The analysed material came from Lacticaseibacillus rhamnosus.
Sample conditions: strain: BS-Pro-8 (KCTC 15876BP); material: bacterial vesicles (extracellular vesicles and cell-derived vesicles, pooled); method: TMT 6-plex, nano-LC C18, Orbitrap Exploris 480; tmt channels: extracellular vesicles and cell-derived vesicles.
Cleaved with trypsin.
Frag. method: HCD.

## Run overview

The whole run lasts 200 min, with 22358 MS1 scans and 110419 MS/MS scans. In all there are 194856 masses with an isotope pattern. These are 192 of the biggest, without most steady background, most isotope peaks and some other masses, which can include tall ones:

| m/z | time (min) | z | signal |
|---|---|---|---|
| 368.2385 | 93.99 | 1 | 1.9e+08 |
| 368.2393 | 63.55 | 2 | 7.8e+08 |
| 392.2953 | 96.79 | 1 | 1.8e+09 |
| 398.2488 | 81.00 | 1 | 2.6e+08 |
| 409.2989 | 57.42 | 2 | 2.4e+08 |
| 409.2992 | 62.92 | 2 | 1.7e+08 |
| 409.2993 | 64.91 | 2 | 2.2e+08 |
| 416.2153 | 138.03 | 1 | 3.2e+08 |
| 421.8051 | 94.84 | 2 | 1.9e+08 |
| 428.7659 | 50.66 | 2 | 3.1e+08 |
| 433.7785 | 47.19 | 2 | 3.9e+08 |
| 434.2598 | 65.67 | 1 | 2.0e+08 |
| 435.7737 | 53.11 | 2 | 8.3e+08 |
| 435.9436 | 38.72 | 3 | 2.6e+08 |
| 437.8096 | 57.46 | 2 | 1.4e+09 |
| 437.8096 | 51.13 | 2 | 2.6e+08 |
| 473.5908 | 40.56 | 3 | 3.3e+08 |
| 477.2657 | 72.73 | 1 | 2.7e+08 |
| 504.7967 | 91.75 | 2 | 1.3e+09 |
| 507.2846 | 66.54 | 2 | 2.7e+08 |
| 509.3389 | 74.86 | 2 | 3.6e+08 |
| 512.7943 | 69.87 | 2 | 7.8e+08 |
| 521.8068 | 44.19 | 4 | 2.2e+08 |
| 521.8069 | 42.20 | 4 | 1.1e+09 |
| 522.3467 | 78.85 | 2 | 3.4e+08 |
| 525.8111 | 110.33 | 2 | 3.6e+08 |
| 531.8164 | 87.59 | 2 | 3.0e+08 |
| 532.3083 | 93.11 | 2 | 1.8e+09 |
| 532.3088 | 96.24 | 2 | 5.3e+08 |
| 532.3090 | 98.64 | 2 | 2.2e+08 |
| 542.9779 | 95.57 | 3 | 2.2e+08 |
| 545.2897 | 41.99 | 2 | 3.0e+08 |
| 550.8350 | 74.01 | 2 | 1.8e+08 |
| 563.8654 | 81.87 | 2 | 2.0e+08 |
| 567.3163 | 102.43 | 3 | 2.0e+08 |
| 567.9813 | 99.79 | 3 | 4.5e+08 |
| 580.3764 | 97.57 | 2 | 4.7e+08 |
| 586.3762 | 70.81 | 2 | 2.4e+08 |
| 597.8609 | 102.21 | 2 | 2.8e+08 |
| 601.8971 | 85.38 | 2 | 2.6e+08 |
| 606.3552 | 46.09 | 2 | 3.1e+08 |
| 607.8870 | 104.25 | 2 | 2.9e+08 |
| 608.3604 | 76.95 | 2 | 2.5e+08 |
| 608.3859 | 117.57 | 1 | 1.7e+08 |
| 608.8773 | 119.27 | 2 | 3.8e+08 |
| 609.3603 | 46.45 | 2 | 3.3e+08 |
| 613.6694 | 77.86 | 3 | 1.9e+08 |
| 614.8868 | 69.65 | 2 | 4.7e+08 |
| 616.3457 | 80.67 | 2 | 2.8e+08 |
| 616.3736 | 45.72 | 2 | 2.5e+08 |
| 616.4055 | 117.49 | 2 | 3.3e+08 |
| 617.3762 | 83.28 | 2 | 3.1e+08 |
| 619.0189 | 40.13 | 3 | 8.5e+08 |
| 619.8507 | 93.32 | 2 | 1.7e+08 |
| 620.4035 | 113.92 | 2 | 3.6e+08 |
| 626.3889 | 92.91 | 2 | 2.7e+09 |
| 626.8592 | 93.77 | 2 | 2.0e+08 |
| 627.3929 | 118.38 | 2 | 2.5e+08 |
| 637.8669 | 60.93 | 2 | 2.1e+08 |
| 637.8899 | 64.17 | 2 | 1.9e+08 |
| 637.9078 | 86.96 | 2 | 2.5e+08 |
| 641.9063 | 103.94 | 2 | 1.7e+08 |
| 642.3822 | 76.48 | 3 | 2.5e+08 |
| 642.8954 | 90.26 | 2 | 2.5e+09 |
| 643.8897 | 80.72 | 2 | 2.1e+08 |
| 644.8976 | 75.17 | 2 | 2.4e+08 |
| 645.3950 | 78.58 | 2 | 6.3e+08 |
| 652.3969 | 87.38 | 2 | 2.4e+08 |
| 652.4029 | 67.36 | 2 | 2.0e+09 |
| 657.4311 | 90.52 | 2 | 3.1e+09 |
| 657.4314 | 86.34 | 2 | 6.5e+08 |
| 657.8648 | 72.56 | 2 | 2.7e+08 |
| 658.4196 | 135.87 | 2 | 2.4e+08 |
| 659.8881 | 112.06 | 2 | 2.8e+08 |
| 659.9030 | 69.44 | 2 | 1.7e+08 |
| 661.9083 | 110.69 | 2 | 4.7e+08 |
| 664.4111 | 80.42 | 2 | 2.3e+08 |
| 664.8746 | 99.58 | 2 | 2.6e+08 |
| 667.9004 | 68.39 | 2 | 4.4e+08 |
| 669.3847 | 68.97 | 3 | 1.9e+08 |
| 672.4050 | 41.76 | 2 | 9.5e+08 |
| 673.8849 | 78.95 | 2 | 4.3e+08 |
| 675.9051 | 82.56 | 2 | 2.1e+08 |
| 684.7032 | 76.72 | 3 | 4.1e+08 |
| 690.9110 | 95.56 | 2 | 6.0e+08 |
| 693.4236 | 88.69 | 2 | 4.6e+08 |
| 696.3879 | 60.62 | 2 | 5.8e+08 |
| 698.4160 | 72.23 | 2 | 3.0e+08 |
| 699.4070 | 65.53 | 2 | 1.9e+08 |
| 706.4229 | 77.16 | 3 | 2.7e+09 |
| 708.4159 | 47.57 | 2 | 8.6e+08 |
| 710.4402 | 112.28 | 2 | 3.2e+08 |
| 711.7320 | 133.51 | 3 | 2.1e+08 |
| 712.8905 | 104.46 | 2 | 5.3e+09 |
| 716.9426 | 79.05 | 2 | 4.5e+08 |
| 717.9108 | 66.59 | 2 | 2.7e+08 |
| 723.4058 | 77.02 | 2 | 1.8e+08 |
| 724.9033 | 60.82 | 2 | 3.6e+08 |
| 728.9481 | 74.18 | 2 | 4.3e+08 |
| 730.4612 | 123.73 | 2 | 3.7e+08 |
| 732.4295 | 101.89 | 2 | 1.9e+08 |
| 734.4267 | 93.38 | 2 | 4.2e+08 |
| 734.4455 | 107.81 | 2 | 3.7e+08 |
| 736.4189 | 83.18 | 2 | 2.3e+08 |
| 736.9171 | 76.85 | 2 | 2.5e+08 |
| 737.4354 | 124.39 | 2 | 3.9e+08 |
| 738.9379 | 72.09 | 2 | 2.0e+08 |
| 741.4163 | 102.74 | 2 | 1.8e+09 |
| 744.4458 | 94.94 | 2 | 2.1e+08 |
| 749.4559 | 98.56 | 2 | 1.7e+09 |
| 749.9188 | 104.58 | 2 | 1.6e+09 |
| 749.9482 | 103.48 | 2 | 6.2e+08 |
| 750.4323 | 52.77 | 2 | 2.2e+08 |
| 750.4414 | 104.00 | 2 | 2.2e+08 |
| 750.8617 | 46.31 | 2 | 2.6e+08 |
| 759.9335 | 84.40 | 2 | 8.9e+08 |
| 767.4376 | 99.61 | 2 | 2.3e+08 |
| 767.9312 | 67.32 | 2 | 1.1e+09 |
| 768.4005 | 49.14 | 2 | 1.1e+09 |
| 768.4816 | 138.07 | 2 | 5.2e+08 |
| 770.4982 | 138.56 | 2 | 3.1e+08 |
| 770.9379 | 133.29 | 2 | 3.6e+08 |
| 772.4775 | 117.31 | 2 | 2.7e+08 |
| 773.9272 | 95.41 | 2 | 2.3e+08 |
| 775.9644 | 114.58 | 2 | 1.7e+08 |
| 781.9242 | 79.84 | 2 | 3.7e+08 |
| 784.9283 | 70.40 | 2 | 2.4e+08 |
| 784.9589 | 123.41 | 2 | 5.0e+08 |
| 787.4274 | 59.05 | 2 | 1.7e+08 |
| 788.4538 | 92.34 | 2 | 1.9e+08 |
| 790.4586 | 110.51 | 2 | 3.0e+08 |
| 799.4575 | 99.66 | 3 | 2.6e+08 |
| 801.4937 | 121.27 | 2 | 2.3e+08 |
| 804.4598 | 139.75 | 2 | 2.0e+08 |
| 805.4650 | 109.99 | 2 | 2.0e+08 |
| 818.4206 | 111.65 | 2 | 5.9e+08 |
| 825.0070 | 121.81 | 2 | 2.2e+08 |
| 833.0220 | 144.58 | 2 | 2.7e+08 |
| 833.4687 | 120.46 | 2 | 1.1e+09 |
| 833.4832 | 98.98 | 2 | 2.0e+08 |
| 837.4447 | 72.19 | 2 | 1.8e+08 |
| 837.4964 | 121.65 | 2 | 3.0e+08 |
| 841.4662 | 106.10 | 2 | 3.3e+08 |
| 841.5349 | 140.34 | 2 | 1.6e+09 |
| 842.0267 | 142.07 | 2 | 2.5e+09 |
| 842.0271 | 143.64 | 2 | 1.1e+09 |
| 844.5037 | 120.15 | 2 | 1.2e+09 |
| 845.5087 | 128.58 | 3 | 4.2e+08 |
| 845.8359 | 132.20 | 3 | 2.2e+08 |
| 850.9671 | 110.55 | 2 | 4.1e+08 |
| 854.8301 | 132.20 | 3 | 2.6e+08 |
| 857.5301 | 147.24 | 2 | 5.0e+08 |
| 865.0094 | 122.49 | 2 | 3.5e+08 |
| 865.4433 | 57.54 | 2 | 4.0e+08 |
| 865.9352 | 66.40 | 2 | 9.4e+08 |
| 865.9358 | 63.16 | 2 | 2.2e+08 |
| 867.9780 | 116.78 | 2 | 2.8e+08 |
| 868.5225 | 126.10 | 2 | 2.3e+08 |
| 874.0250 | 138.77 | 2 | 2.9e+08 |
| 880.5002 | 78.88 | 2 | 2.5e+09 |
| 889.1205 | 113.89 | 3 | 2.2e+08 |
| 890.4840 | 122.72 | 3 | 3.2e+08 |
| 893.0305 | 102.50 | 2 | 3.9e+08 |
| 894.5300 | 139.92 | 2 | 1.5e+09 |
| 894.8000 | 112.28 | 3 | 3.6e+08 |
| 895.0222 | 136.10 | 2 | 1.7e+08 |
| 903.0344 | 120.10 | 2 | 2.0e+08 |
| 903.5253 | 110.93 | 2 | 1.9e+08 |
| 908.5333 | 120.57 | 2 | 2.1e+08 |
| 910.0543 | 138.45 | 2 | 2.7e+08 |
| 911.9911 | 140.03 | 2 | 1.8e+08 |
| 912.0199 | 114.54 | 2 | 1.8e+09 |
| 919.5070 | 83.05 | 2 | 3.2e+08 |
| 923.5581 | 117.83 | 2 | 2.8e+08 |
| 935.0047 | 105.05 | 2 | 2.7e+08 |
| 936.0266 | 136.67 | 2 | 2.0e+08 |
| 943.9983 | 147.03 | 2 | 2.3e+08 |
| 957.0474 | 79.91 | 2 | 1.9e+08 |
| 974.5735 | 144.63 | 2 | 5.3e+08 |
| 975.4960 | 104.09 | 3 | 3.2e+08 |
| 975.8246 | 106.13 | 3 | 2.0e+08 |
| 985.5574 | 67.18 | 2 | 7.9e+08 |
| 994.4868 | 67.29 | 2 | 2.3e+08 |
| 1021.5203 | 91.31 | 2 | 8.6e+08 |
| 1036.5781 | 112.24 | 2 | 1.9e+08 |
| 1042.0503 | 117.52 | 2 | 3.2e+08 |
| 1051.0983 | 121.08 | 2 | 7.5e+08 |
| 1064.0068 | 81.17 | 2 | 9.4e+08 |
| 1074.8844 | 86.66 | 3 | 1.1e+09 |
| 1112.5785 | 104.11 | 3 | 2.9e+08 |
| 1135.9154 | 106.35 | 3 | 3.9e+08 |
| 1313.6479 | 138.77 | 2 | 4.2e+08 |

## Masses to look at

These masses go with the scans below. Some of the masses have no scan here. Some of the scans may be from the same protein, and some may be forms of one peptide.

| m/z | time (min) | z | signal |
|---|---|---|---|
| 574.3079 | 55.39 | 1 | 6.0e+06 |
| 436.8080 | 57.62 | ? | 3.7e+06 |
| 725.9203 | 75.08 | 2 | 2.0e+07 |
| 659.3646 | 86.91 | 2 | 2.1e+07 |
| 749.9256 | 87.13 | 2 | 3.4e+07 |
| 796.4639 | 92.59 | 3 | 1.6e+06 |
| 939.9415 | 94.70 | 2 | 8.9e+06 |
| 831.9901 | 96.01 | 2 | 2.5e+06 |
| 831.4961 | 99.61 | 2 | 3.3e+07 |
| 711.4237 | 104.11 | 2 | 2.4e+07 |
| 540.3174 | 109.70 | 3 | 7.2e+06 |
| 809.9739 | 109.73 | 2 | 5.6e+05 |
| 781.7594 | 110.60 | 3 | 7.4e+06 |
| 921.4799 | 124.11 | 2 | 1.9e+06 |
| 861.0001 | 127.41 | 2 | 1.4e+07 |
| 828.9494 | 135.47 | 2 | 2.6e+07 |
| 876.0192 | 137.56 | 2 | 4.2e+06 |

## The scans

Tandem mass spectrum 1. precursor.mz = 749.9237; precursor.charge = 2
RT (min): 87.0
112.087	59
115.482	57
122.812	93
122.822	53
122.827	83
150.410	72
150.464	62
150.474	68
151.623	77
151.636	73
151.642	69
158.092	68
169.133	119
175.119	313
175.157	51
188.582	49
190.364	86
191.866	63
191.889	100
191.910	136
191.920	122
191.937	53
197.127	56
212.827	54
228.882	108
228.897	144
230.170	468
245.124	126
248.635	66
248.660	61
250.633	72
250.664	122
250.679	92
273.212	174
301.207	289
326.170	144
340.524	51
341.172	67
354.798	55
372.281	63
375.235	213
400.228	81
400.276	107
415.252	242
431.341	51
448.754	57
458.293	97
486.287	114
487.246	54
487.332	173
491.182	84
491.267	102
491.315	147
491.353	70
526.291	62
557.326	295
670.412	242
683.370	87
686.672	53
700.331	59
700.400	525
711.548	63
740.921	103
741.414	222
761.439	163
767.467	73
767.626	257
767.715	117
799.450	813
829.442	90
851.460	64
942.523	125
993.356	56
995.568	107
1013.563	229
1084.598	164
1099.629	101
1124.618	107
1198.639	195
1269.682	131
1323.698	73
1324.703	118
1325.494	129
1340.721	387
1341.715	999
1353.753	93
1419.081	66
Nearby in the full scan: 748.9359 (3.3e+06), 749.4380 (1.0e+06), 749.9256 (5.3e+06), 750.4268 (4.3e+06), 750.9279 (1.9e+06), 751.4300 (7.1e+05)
Possible sequences:
- [TMT6plex]-ANAALEPVELSR [99%]
Assigned peaks:
- imm. R-NH3, 112.087
- y1-NH3, 158.092
- internal PV-CO, 169.133
- y1, 175.119
- internal PV, 197.127
- tag ion, 230.170
- y2-NH3, 245.124
- a1, 273.212
- b1, 301.207
- internal EPV, 326.170
- y3, 375.235
- b2, 415.252
- a3, 458.293
- b3, 486.287
- y4-NH3, 487.246
- internal PVELS, 526.291
- b4, 557.326
- b5, 670.412
- y6-NH3, 683.370
- y6, 700.400
- p-H2O++, 740.921
- p-NH3++, 741.414
- b6, 799.450
- y7, 829.442
- y8, 942.523
- b8, 995.568
- y9, 1013.563
- y10, 1084.598
- b9, 1124.618
- y11, 1198.639

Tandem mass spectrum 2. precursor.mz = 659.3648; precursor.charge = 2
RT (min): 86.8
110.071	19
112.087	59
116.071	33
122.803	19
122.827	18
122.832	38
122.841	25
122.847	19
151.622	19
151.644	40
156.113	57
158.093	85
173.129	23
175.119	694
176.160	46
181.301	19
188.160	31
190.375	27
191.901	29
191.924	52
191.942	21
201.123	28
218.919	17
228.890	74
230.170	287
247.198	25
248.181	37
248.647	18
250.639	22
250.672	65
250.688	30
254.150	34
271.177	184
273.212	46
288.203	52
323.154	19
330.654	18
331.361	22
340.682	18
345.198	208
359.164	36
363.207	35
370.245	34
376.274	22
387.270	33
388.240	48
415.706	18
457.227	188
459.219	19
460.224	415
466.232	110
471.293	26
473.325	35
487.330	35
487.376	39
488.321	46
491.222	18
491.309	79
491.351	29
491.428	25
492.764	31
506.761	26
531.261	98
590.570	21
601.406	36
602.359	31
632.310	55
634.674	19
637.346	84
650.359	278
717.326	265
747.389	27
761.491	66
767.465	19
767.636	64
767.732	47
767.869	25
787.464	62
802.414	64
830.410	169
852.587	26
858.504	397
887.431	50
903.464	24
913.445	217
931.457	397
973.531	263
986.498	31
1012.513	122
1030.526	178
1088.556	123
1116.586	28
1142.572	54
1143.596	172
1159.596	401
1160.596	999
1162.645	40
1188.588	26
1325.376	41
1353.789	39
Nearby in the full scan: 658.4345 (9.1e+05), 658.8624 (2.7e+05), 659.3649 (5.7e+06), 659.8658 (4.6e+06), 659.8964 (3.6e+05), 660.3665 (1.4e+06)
Possible sequences:
- [TMT6plex]-DDAEGLTVLR [99%]
Assigned peaks:
- imm. R-NH3, 112.087
- y1-NH3, 158.093
- internal TV-CO, 173.129
- y1, 175.119
- internal TV, 201.123
- tag ion, 230.170
- y2-NH3, 271.177
- y2, 288.203
- b1, 345.198
- y3-NH3, 370.245
- y3, 387.270
- b2, 460.224
- y4-NH3, 471.293
- y4, 488.321
- b3, 531.261
- y5, 601.406
- p-H2O++, 650.359
- b5, 717.326
- y7, 787.464
- a6, 802.414
- b6, 830.410
- y8, 858.504
- a7, 903.464
- b7-H2O, 913.445
- b7, 931.457
- y9, 973.531
- b8-H2O, 1012.513
- b8, 1030.526

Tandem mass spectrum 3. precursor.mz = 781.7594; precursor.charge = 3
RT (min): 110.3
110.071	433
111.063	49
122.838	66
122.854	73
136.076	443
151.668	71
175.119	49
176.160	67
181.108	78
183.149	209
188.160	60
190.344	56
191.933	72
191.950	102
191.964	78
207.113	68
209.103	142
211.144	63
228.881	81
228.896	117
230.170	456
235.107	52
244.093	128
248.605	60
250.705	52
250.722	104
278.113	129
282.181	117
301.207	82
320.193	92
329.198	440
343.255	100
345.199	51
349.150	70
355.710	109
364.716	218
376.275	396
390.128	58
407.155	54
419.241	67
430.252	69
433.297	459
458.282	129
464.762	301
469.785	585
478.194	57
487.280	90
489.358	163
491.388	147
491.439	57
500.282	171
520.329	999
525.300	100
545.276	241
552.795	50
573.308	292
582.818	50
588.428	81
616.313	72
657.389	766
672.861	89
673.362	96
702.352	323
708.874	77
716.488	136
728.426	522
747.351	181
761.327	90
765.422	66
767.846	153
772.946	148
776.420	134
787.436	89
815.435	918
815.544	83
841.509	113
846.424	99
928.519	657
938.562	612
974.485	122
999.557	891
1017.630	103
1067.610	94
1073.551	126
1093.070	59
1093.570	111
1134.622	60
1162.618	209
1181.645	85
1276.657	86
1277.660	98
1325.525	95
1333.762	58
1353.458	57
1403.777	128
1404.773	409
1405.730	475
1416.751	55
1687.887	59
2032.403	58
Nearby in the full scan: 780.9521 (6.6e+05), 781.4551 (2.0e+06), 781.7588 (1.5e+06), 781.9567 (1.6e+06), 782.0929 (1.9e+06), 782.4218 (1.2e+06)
Possible sequences:
- [TMT6plex]-LDDELIAYNEPIAHSGK[TMT6plex] [99%]
Assigned peaks:
- imm. H, 110.071
- imm. Y, 136.076
- internal AH-CO, 181.108
- internal PI-CO, 183.149
- internal AY-CO, 207.113
- internal AH, 209.103
- internal PI, 211.144
- tag ion, 230.170
- internal AY, 235.107
- internal NE, 244.093
- internal YN, 278.113
- internal PIA, 282.181
- y4-H2O++, 320.193
- y4++, 329.198
- b1, 343.255
- internal AYN, 349.150
- y5-H2O++, 355.710
- y5++, 364.716
- y1, 376.275
- internal YNE, 407.155
- internal PIAH, 419.241
- y2, 433.297
- b2, 458.282
- y7++, 469.785
- internal AYNE, 478.194
- y3, 520.329
- y8-H2O++, 525.300
- b3, 573.308
- y9-NH3++, 582.818
- y4, 657.389
- y10++, 672.861
- y10++ iso1, 673.362
- b4, 702.352
- y5, 728.426
- a5, 787.436
- b5, 815.435
- y6, 841.509
- b6, 928.519
- y7, 938.562
- b7, 999.557
- y8, 1067.610
- a8, 1134.622
- b8, 1162.618
- y9, 1181.645
- b9, 1276.657
- b9 iso1, 1277.660

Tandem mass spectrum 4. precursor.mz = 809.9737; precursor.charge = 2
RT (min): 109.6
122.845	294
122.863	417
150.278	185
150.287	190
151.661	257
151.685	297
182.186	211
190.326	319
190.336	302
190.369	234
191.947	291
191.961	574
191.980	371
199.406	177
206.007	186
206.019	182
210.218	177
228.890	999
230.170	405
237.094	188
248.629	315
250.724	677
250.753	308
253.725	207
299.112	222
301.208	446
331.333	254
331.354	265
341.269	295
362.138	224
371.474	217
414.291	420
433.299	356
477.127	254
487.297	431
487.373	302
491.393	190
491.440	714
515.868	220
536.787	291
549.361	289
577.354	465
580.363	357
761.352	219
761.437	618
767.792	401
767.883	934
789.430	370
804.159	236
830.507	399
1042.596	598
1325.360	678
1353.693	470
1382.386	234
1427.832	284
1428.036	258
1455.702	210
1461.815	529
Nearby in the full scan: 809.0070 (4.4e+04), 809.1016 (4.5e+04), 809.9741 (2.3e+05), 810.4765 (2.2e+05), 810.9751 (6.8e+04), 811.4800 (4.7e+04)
Possible sequences:
- [TMT6plex]-ALYPDIHFGK[TMT6plex] [99%]
Assigned peaks:
- tag ion, 230.170
- b1, 301.208
- b2, 414.291
- y2, 433.299
- a3, 549.361
- b3, 577.354
- y3, 580.363
- a5, 761.437
- b5, 789.430
- y5, 830.507
- y7, 1042.596

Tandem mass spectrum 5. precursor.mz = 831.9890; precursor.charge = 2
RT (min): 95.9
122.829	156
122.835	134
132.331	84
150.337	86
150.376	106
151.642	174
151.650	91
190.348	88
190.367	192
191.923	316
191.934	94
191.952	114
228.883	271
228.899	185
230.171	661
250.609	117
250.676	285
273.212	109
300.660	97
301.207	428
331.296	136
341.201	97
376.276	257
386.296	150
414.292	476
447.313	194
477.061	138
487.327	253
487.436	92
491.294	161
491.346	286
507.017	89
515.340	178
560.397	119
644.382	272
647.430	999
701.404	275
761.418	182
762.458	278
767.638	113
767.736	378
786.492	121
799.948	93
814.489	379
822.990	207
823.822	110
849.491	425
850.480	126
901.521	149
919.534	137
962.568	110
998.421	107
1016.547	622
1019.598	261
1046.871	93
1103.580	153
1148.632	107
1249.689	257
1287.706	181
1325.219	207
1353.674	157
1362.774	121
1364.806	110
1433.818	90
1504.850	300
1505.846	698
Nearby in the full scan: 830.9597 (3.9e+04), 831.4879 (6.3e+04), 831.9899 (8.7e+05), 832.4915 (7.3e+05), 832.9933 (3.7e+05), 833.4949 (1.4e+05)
Possible sequences:
- [TMT6plex]-AITEGISN[Deamidated]SLAK[TMT6plex] [99%]
Assigned peaks:
- tag ion, 230.171
- a1, 273.212
- b1, 301.207
- y1, 376.276
- a2, 386.296
- b2, 414.292
- y2, 447.313
- b3, 515.340
- y3, 560.397
- b4, 644.382
- y4, 647.430
- b5, 701.404
- y5, 762.458
- a6, 786.492
- b6, 814.489
- p-H2O++, 822.990
- y6, 849.491
- b7, 901.521
- y7, 962.568
- b8, 1016.547
- y8, 1019.598
- b9, 1103.580
- y9, 1148.632
- y10, 1249.689
- b11, 1287.706
- y11, 1362.774

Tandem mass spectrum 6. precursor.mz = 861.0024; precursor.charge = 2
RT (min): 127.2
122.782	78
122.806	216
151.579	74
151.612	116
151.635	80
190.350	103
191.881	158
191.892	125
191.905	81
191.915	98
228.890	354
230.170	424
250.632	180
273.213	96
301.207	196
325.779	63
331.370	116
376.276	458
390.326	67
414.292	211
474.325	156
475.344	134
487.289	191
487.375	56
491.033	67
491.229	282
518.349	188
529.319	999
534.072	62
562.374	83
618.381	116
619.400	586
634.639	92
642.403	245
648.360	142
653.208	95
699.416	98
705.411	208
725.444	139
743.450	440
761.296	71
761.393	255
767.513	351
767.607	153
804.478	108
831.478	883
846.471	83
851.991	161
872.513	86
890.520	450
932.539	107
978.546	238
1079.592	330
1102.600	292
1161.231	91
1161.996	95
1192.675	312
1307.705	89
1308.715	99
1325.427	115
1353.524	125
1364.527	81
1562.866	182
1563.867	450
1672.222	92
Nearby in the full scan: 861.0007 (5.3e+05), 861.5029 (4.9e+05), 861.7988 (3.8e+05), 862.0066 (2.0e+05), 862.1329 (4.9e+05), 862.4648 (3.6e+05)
Possible sequences:
- [TMT6plex]-ALDITFPDGSVK[TMT6plex] [99%]
Assigned peaks:
- tag ion, 230.170
- a1, 273.213
- b1, 301.207
- y1, 376.276
- b2, 414.292
- y2, 475.344
- b3, 529.319
- y3, 562.374
- y4, 619.400
- b4, 642.403
- b5-H2O, 725.444
- b5, 743.450
- y6, 831.478
- p-H2O++, 851.991
- b6-H2O, 872.513
- b6, 890.520
- y7, 978.546
- y8, 1079.592
- b8, 1102.600
- y9, 1192.675
- y10, 1307.705
- y10 iso1, 1308.715
Another precursor seems to contribute: [TMT6plex]-VAM[Oxidation]TPTFSIELDTGAVSNQK[TMT6plex] [z=3] - y3 618.381, b4 648.360, y4 705.411, y5 804.478, y7 932.539

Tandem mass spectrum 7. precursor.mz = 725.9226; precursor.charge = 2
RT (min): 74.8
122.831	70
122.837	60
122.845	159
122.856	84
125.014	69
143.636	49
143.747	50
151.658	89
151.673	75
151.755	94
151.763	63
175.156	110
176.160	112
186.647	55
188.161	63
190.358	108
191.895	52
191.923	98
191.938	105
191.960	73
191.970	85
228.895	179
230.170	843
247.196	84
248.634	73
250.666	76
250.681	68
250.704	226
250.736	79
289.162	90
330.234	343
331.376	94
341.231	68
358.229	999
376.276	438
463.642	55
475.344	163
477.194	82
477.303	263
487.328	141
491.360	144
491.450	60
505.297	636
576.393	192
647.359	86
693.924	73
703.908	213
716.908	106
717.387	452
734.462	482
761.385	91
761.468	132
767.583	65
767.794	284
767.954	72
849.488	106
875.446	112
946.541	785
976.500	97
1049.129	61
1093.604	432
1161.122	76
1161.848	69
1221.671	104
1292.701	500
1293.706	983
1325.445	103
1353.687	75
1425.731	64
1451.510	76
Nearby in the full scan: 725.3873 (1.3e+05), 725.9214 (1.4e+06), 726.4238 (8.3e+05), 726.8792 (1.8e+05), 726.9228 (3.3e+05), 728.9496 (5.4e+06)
Possible sequences:
- [TMT6plex]-QFPDGTTVK[TMT6plex] [99%]
Assigned peaks:
- tag ion, 230.170
- a1, 330.234
- b1, 358.229
- y1, 376.276
- y2, 475.344
- a2, 477.303
- b2, 505.297
- y3, 576.393
- p-H2O++, 716.908
- y5, 734.462
- y6, 849.488
- b6, 875.446
- y7, 946.541
- b7, 976.500
- y8, 1093.604

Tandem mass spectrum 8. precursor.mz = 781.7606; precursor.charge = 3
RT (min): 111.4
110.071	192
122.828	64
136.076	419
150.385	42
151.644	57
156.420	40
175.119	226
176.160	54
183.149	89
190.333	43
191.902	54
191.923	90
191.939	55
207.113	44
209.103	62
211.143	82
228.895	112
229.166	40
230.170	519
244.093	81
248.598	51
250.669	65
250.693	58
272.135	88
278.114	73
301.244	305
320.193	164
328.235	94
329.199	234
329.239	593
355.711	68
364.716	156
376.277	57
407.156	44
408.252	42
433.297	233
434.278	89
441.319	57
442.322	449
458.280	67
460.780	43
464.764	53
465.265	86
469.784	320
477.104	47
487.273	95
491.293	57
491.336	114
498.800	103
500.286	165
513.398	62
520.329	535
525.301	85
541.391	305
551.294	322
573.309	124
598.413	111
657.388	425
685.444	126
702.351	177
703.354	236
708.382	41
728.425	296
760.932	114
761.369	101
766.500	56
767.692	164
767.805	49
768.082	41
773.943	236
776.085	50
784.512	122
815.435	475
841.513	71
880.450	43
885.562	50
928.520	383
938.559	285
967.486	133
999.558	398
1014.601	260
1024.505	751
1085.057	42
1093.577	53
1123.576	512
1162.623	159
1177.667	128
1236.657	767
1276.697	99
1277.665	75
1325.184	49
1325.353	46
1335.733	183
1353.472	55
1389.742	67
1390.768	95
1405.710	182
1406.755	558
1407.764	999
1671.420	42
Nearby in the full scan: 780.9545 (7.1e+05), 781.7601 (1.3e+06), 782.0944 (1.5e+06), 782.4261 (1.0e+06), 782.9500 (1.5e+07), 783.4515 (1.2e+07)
Same precursor as scan 3. Shared peaks include that scan's y3, y4, y4++, y5, y5++, y6, y7 and y7++.
Possible sequences:
- [TMT6plex]-LDDELIAYNEPIAHSGK[TMT6plex] [99%]
Assigned peaks:
- imm. H, 110.071
- imm. Y, 136.076
- tag ion, 230.170
- y4-H2O++, 320.193
- y4++, 329.199
- y5-H2O++, 355.711
- y5++, 364.716
- y1, 376.277
- internal YNE, 407.156
- y2, 433.297
- b2, 458.280
- y7-H2O++, 460.780
- y7++, 469.784
- y3, 520.329
- y8-H2O++, 525.301
- b3, 573.309
- y4, 657.388
- b4, 702.351
- y11++, 708.382
- y5, 728.425
- p-NH3+++, 776.085
- b5, 815.435
- y6, 841.513
- b6, 928.520
- y7, 938.559
- b7, 999.558
- b8, 1162.623
- b10, 1405.710

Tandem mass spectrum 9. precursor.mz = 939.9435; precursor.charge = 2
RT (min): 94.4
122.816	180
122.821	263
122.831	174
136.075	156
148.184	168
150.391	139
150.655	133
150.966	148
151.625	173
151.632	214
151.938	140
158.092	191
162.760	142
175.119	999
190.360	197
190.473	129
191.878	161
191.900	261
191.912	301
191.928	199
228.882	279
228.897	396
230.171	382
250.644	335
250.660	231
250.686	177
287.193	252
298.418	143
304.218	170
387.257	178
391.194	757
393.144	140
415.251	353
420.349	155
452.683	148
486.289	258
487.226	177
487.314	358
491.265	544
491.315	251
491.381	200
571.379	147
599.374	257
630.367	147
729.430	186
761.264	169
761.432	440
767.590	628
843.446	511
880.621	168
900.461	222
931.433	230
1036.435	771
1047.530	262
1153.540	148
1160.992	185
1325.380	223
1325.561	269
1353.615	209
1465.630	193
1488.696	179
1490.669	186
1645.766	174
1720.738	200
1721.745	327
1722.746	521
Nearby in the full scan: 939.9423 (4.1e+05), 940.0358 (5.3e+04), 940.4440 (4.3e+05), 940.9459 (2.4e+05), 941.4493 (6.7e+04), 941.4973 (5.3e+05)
Possible sequences:
- [TMT6plex]-GQAIEDGFYYDTDR [99%]
Assigned peaks:
- imm. Y, 136.075
- y1-NH3, 158.092
- y1, 175.119
- tag ion, 230.171
- b1, 287.193
- a2, 387.257
- y3, 391.194
- b2, 415.251
- b3, 486.289
- a4, 571.379
- b4, 599.374
- b6, 843.446
- b7, 900.461
- p-NH3++, 931.433
- y8, 1036.435
- b8, 1047.530
- b11, 1488.696

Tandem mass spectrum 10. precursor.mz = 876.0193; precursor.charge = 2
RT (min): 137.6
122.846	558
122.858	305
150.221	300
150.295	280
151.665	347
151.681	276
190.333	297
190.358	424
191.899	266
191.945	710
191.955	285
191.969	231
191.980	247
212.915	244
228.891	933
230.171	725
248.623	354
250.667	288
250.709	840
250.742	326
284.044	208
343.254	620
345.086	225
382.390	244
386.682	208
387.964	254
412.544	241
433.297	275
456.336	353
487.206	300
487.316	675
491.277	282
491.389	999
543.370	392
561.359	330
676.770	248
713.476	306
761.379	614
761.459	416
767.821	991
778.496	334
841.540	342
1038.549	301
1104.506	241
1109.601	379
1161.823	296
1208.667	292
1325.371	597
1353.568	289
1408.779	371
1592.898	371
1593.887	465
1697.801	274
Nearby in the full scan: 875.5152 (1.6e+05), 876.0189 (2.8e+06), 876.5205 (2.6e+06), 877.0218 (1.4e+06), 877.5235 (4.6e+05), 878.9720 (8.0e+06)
Possible sequences:
- [TMT6plex]-LLSVAGAYWQGK[TMT6plex] [99%]
Assigned peaks:
- tag ion, 230.171
- b1, 343.254
- y2, 433.297
- b2, 456.336
- y6++, 491.277
- b3, 543.370
- y3, 561.359
- b5, 713.476
- b7, 841.540
- y7, 1038.549
- y8, 1109.601
- y9, 1208.667
- y11, 1408.779

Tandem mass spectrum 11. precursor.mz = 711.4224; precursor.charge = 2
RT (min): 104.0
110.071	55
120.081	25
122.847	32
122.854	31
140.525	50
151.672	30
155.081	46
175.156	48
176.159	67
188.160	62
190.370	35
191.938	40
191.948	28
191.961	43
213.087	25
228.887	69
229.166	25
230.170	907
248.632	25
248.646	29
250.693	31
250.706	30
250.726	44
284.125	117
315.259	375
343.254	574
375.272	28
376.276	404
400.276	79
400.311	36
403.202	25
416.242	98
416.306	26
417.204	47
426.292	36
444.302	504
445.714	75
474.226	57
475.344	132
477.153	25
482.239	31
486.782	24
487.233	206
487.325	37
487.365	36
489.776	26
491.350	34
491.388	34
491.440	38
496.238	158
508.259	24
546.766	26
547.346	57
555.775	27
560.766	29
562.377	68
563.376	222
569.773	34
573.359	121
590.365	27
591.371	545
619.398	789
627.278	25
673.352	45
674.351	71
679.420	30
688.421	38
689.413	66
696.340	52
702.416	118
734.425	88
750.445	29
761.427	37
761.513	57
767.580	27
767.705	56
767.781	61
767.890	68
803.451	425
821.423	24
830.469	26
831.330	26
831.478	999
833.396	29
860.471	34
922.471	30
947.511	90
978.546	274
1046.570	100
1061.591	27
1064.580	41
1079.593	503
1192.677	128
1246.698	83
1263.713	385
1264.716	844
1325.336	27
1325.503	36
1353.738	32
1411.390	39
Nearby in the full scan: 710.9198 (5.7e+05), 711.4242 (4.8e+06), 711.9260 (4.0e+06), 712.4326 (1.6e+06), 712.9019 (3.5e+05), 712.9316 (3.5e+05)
Relative to scan 6, this peptide measures about 299.16 Da lighter. Shared peaks include scan 6's y1, y2, y3, y4, y6, y7 and y8. Moved by the same mass: that scan's b6 to 591.371 (b3 here), b8 to 803.451 (b5 here).
Possible sequences:
- [TMT6plex]-ITFPDGSVK[TMT6plex] [99%]
Assigned peaks:
- imm. F, 120.081
- internal PD, 213.087
- tag ion, 230.170
- a1, 315.259
- b1, 343.254
- y1, 376.276
- y6++, 416.242
- a2, 416.306
- b2-H2O, 426.292
- b2, 444.302
- y2, 475.344
- y7++, 489.776
- y3, 562.377
- a3, 563.376
- b3-H2O, 573.359
- b3, 591.371
- y4, 619.398
- b4, 688.421
- p-H2O++, 702.416
- y5, 734.425
- b5, 803.451
- y6, 831.478
- b6, 860.471
- b7, 947.511
- y7, 978.546
- b8, 1046.570
- y8-H2O, 1061.591
- y8, 1079.593

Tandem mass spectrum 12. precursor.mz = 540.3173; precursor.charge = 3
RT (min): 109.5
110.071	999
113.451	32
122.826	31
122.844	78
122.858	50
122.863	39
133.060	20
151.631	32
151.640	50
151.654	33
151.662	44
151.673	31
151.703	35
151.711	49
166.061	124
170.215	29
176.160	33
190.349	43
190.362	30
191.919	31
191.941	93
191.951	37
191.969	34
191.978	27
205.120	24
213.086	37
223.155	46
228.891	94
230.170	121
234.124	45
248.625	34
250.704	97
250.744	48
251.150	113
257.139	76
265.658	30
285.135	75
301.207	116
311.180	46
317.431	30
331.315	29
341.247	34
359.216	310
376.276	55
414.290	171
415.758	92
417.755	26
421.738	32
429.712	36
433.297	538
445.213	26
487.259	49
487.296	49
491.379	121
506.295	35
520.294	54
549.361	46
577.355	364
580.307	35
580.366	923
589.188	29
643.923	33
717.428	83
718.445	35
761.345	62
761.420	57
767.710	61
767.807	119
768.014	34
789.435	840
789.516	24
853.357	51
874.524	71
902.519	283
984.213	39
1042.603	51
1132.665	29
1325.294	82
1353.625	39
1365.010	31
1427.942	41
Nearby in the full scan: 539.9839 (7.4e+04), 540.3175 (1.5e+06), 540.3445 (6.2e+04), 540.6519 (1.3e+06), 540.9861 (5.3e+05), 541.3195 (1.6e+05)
The same neutral mass as scan 4, in a different charge state and at about the same time. Shared peaks include scan 4's b1, b2, b3, b5, y2 and y3.
Possible sequences:
- [TMT6plex]-ALYPDIHFGK[TMT6plex] [99%]
Assigned peaks:
- imm. H, 110.071
- internal PD, 213.086
- internal IH-CO, 223.155
- tag ion, 230.170
- internal IH, 251.150
- internal HF-CO, 257.139
- internal HF, 285.135
- b1, 301.207
- y4++, 359.216
- y1, 376.276
- b2, 414.290
- y5++, 415.758
- y2, 433.297
- b7++, 520.294
- a3, 549.361
- b3, 577.355
- y3, 580.366
- y4, 717.428
- b5, 789.435
- a6, 874.524
- b6, 902.519

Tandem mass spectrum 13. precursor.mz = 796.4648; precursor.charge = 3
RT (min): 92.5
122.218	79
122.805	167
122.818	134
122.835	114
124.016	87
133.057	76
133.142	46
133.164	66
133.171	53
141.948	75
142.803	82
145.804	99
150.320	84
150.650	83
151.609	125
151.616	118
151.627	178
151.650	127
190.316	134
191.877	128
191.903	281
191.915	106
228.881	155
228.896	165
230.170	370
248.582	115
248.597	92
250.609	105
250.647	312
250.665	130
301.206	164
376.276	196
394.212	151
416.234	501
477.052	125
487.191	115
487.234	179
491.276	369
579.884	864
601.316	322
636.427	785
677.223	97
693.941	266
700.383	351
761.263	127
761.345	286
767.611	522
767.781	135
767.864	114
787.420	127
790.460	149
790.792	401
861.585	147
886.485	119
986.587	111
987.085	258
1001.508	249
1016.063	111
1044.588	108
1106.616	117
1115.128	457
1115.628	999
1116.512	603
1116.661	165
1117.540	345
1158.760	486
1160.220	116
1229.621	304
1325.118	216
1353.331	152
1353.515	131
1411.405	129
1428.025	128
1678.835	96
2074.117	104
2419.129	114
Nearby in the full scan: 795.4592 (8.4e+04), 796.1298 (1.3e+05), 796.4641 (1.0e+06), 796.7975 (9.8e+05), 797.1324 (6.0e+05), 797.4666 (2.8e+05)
Possible sequences:
- [TMT6plex]-ADGQVSVDDLPTVQK[TMT6plex]K[TMT6plex] [99%]
Assigned peaks:
- tag ion, 230.170
- b1, 301.206
- y1, 376.276
- b2, 416.234
- y6++, 579.884
- b4, 601.316
- y7++, 636.427
- y8++, 693.941
- b5, 700.383
- b6, 787.420
- p-H2O+++, 790.460
- p-NH3+++, 790.792
- y3, 861.585
- b7, 886.485
- b8, 1001.508
- y6, 1158.760
- b10, 1229.621

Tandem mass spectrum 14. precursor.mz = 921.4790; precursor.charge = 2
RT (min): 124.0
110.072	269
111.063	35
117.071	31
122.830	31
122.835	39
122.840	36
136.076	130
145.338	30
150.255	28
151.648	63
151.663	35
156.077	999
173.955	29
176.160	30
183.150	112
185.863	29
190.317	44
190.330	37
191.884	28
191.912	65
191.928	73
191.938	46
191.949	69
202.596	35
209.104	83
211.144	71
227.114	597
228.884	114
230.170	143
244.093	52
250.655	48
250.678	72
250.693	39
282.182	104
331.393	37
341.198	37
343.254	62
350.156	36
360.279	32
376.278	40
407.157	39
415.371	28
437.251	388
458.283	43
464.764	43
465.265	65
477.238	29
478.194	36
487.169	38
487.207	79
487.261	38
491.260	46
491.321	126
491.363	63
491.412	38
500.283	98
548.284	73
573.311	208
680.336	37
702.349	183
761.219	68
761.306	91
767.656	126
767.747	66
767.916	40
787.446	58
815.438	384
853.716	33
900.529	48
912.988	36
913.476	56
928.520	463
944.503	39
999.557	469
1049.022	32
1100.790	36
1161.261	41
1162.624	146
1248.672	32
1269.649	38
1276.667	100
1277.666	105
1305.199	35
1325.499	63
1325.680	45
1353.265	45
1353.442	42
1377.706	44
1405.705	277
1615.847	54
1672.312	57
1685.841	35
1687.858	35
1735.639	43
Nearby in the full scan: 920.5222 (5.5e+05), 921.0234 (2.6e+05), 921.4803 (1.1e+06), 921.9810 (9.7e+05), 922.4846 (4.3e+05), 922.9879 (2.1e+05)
Compared with scan 3, this peptide measures about 501.31 Da lighter. The peaks in common include that scan's b2, b3, b4, b5, b6, b7, b8 and b9. Shifted by that mass: scan 3's y4 to 156.077 (y1 here), y5 to 227.114 (y2 here), y7 to 437.251 (y4 here), y9 to 680.336 (y6 here).
Possible sequences:
- [TMT6plex]-LDDELIAYNEPIAH [99%]
Assigned peaks:
- imm. H, 110.072
- imm. Y, 136.076
- y1, 156.077
- internal PI-CO, 183.150
- y2-H2O, 209.104
- internal PI, 211.144
- y2, 227.114
- tag ion, 230.170
- internal NE, 244.093
- internal PIA, 282.182
- b1, 343.254
- internal YNE, 407.157
- y4, 437.251
- b2, 458.283
- internal AYNE, 478.194
- y5-H2O, 548.284
- b3, 573.311
- y6, 680.336
- b4, 702.349
- a5, 787.446
- b5, 815.438
- a6, 900.529
- b6, 928.520
- b7, 999.557
- b8, 1162.624
- a9, 1248.672
- y11, 1269.649
- b9, 1276.667
- b9 iso1, 1277.666
- a10, 1377.706
- b10, 1405.705
- b12, 1615.847

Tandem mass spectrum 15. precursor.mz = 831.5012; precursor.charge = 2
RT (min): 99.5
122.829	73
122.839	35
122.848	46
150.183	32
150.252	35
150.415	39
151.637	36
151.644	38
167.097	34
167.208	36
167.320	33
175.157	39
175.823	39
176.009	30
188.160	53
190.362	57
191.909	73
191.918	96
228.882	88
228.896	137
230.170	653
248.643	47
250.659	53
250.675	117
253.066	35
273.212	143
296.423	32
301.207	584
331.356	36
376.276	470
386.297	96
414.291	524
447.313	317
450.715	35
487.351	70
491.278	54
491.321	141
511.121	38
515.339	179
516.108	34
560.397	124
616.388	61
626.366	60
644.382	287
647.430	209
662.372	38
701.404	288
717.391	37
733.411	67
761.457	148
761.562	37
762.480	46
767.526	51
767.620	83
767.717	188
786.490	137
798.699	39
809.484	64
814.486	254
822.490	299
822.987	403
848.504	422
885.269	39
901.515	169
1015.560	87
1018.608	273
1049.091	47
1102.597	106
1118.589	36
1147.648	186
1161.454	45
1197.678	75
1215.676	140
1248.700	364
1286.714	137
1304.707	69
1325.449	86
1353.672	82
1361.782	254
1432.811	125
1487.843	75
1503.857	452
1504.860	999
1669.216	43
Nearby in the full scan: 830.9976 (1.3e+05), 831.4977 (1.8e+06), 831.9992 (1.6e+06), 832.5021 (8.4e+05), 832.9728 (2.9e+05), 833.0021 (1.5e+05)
Compared with scan 5, the neutral mass is about 0.98 Da lighter. The peaks in common include that scan's b4, b5, b6, b7, y1, y2, y3 and y4. Shifted by that mass: that scan's b8 to 1015.560, b9 to 1102.597, b11 to 1286.714, y6 to 848.504, y8 to 1018.608.
Possible sequences:
- [TMT6plex]-AITEGISNSLAK[TMT6plex] [99%]
Assigned peaks:
- tag ion, 230.170
- a1, 273.212
- b1, 301.207
- y1, 376.276
- a2, 386.297
- b2, 414.291
- y2, 447.313
- b3, 515.339
- y3, 560.397
- a4, 616.388
- b4-H2O, 626.366
- b4, 644.382
- y4, 647.430
- b5, 701.404
- a6, 786.490
- b6, 814.486
- p-H2O++, 822.490
- p-NH3++, 822.987
- y6, 848.504
- b7, 901.515
- b8, 1015.560
- y8, 1018.608
- b9, 1102.597
- y9, 1147.648
- b10, 1215.676
- y10, 1248.700
- b11, 1286.714
- y11, 1361.782

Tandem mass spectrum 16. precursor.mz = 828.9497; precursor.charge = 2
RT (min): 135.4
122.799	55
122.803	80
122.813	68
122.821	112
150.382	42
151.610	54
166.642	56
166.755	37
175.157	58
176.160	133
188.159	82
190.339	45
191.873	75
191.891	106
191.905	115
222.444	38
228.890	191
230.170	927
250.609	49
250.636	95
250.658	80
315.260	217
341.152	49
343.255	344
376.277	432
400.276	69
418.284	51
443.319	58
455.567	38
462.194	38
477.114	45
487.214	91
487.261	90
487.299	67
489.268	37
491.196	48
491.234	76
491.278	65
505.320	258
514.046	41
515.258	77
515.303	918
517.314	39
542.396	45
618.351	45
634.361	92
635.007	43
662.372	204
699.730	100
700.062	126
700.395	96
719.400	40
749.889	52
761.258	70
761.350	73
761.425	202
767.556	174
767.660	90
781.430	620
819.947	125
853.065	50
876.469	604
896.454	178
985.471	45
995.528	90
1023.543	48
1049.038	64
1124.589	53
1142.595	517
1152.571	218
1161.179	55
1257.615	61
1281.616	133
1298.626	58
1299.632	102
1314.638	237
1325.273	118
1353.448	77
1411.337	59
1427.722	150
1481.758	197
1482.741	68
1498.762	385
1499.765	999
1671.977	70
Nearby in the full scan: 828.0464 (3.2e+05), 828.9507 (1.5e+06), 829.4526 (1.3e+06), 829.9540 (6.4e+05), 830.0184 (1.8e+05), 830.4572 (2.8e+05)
Possible sequences:
- [TMT6plex]-LGDFVDFEEK[TMT6plex] [99%]
Assigned peaks:
- tag ion, 230.170
- a1, 315.260
- b1, 343.255
- y1, 376.277
- b2, 400.276
- y6-H2O++, 489.268
- y2, 505.320
- b3, 515.303
- y3, 634.361
- b4, 662.372
- y4, 781.430
- p-H2O++, 819.947
- b6, 876.469
- y5, 896.454
- y6, 995.528
- b7, 1023.543
- y7-H2O, 1124.589
- y7, 1142.595
- b8, 1152.571
- y8, 1257.615
- b9, 1281.616
- y9, 1314.638

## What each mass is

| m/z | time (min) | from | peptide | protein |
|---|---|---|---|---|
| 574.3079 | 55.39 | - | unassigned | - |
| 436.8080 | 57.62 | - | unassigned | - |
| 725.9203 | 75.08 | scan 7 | [TMT6plex]-QFPDGTTVK[TMT6plex] | thrS |
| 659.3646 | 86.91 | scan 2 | [TMT6plex]-DDAEGLTVLR | thrS |
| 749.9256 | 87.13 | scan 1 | [TMT6plex]-ANAALEPVELSR | thrS |
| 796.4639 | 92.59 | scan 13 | [TMT6plex]-ADGQVSVDDLPTVQK[TMT6plex]K[TMT6plex] | thrS |
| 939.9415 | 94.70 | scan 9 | [TMT6plex]-GQAIEDGFYYDTDR | thrS |
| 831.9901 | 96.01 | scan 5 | [TMT6plex]-AITEGISN[Deamidated]SLAK[TMT6plex] | thrS |
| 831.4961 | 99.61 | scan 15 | [TMT6plex]-AITEGISNSLAK[TMT6plex] | thrS |
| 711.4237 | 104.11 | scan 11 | [TMT6plex]-ITFPDGSVK[TMT6plex] | thrS |
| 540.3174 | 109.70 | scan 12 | [TMT6plex]-ALYPDIHFGK[TMT6plex] | thrS |
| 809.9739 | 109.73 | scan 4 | [TMT6plex]-ALYPDIHFGK[TMT6plex] | thrS |
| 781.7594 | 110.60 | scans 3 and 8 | [TMT6plex]-LDDELIAYNEPIAHSGK[TMT6plex] | thrS |
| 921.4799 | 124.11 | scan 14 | [TMT6plex]-LDDELIAYNEPIAH | thrS |
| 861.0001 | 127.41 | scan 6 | [TMT6plex]-ALDITFPDGSVK[TMT6plex] | thrS |
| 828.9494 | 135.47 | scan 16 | [TMT6plex]-LGDFVDFEEK[TMT6plex] | thrS |
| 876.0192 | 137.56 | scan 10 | [TMT6plex]-LLSVAGAYWQGK[TMT6plex] | thrS |

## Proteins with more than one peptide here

- Scans 1, 2, 3, 4, 5, 6, 7, 8, 9, 10, 11, 12, 13, 14, 15 and 16: 13 peptides of Threonine--tRNA ligase (thrS, A0AAP8J2L2). These scans cover residues 2-34, 41-57, 64-73, 86-125, 132-143, 172-181 and 195-206 of its 657 residues.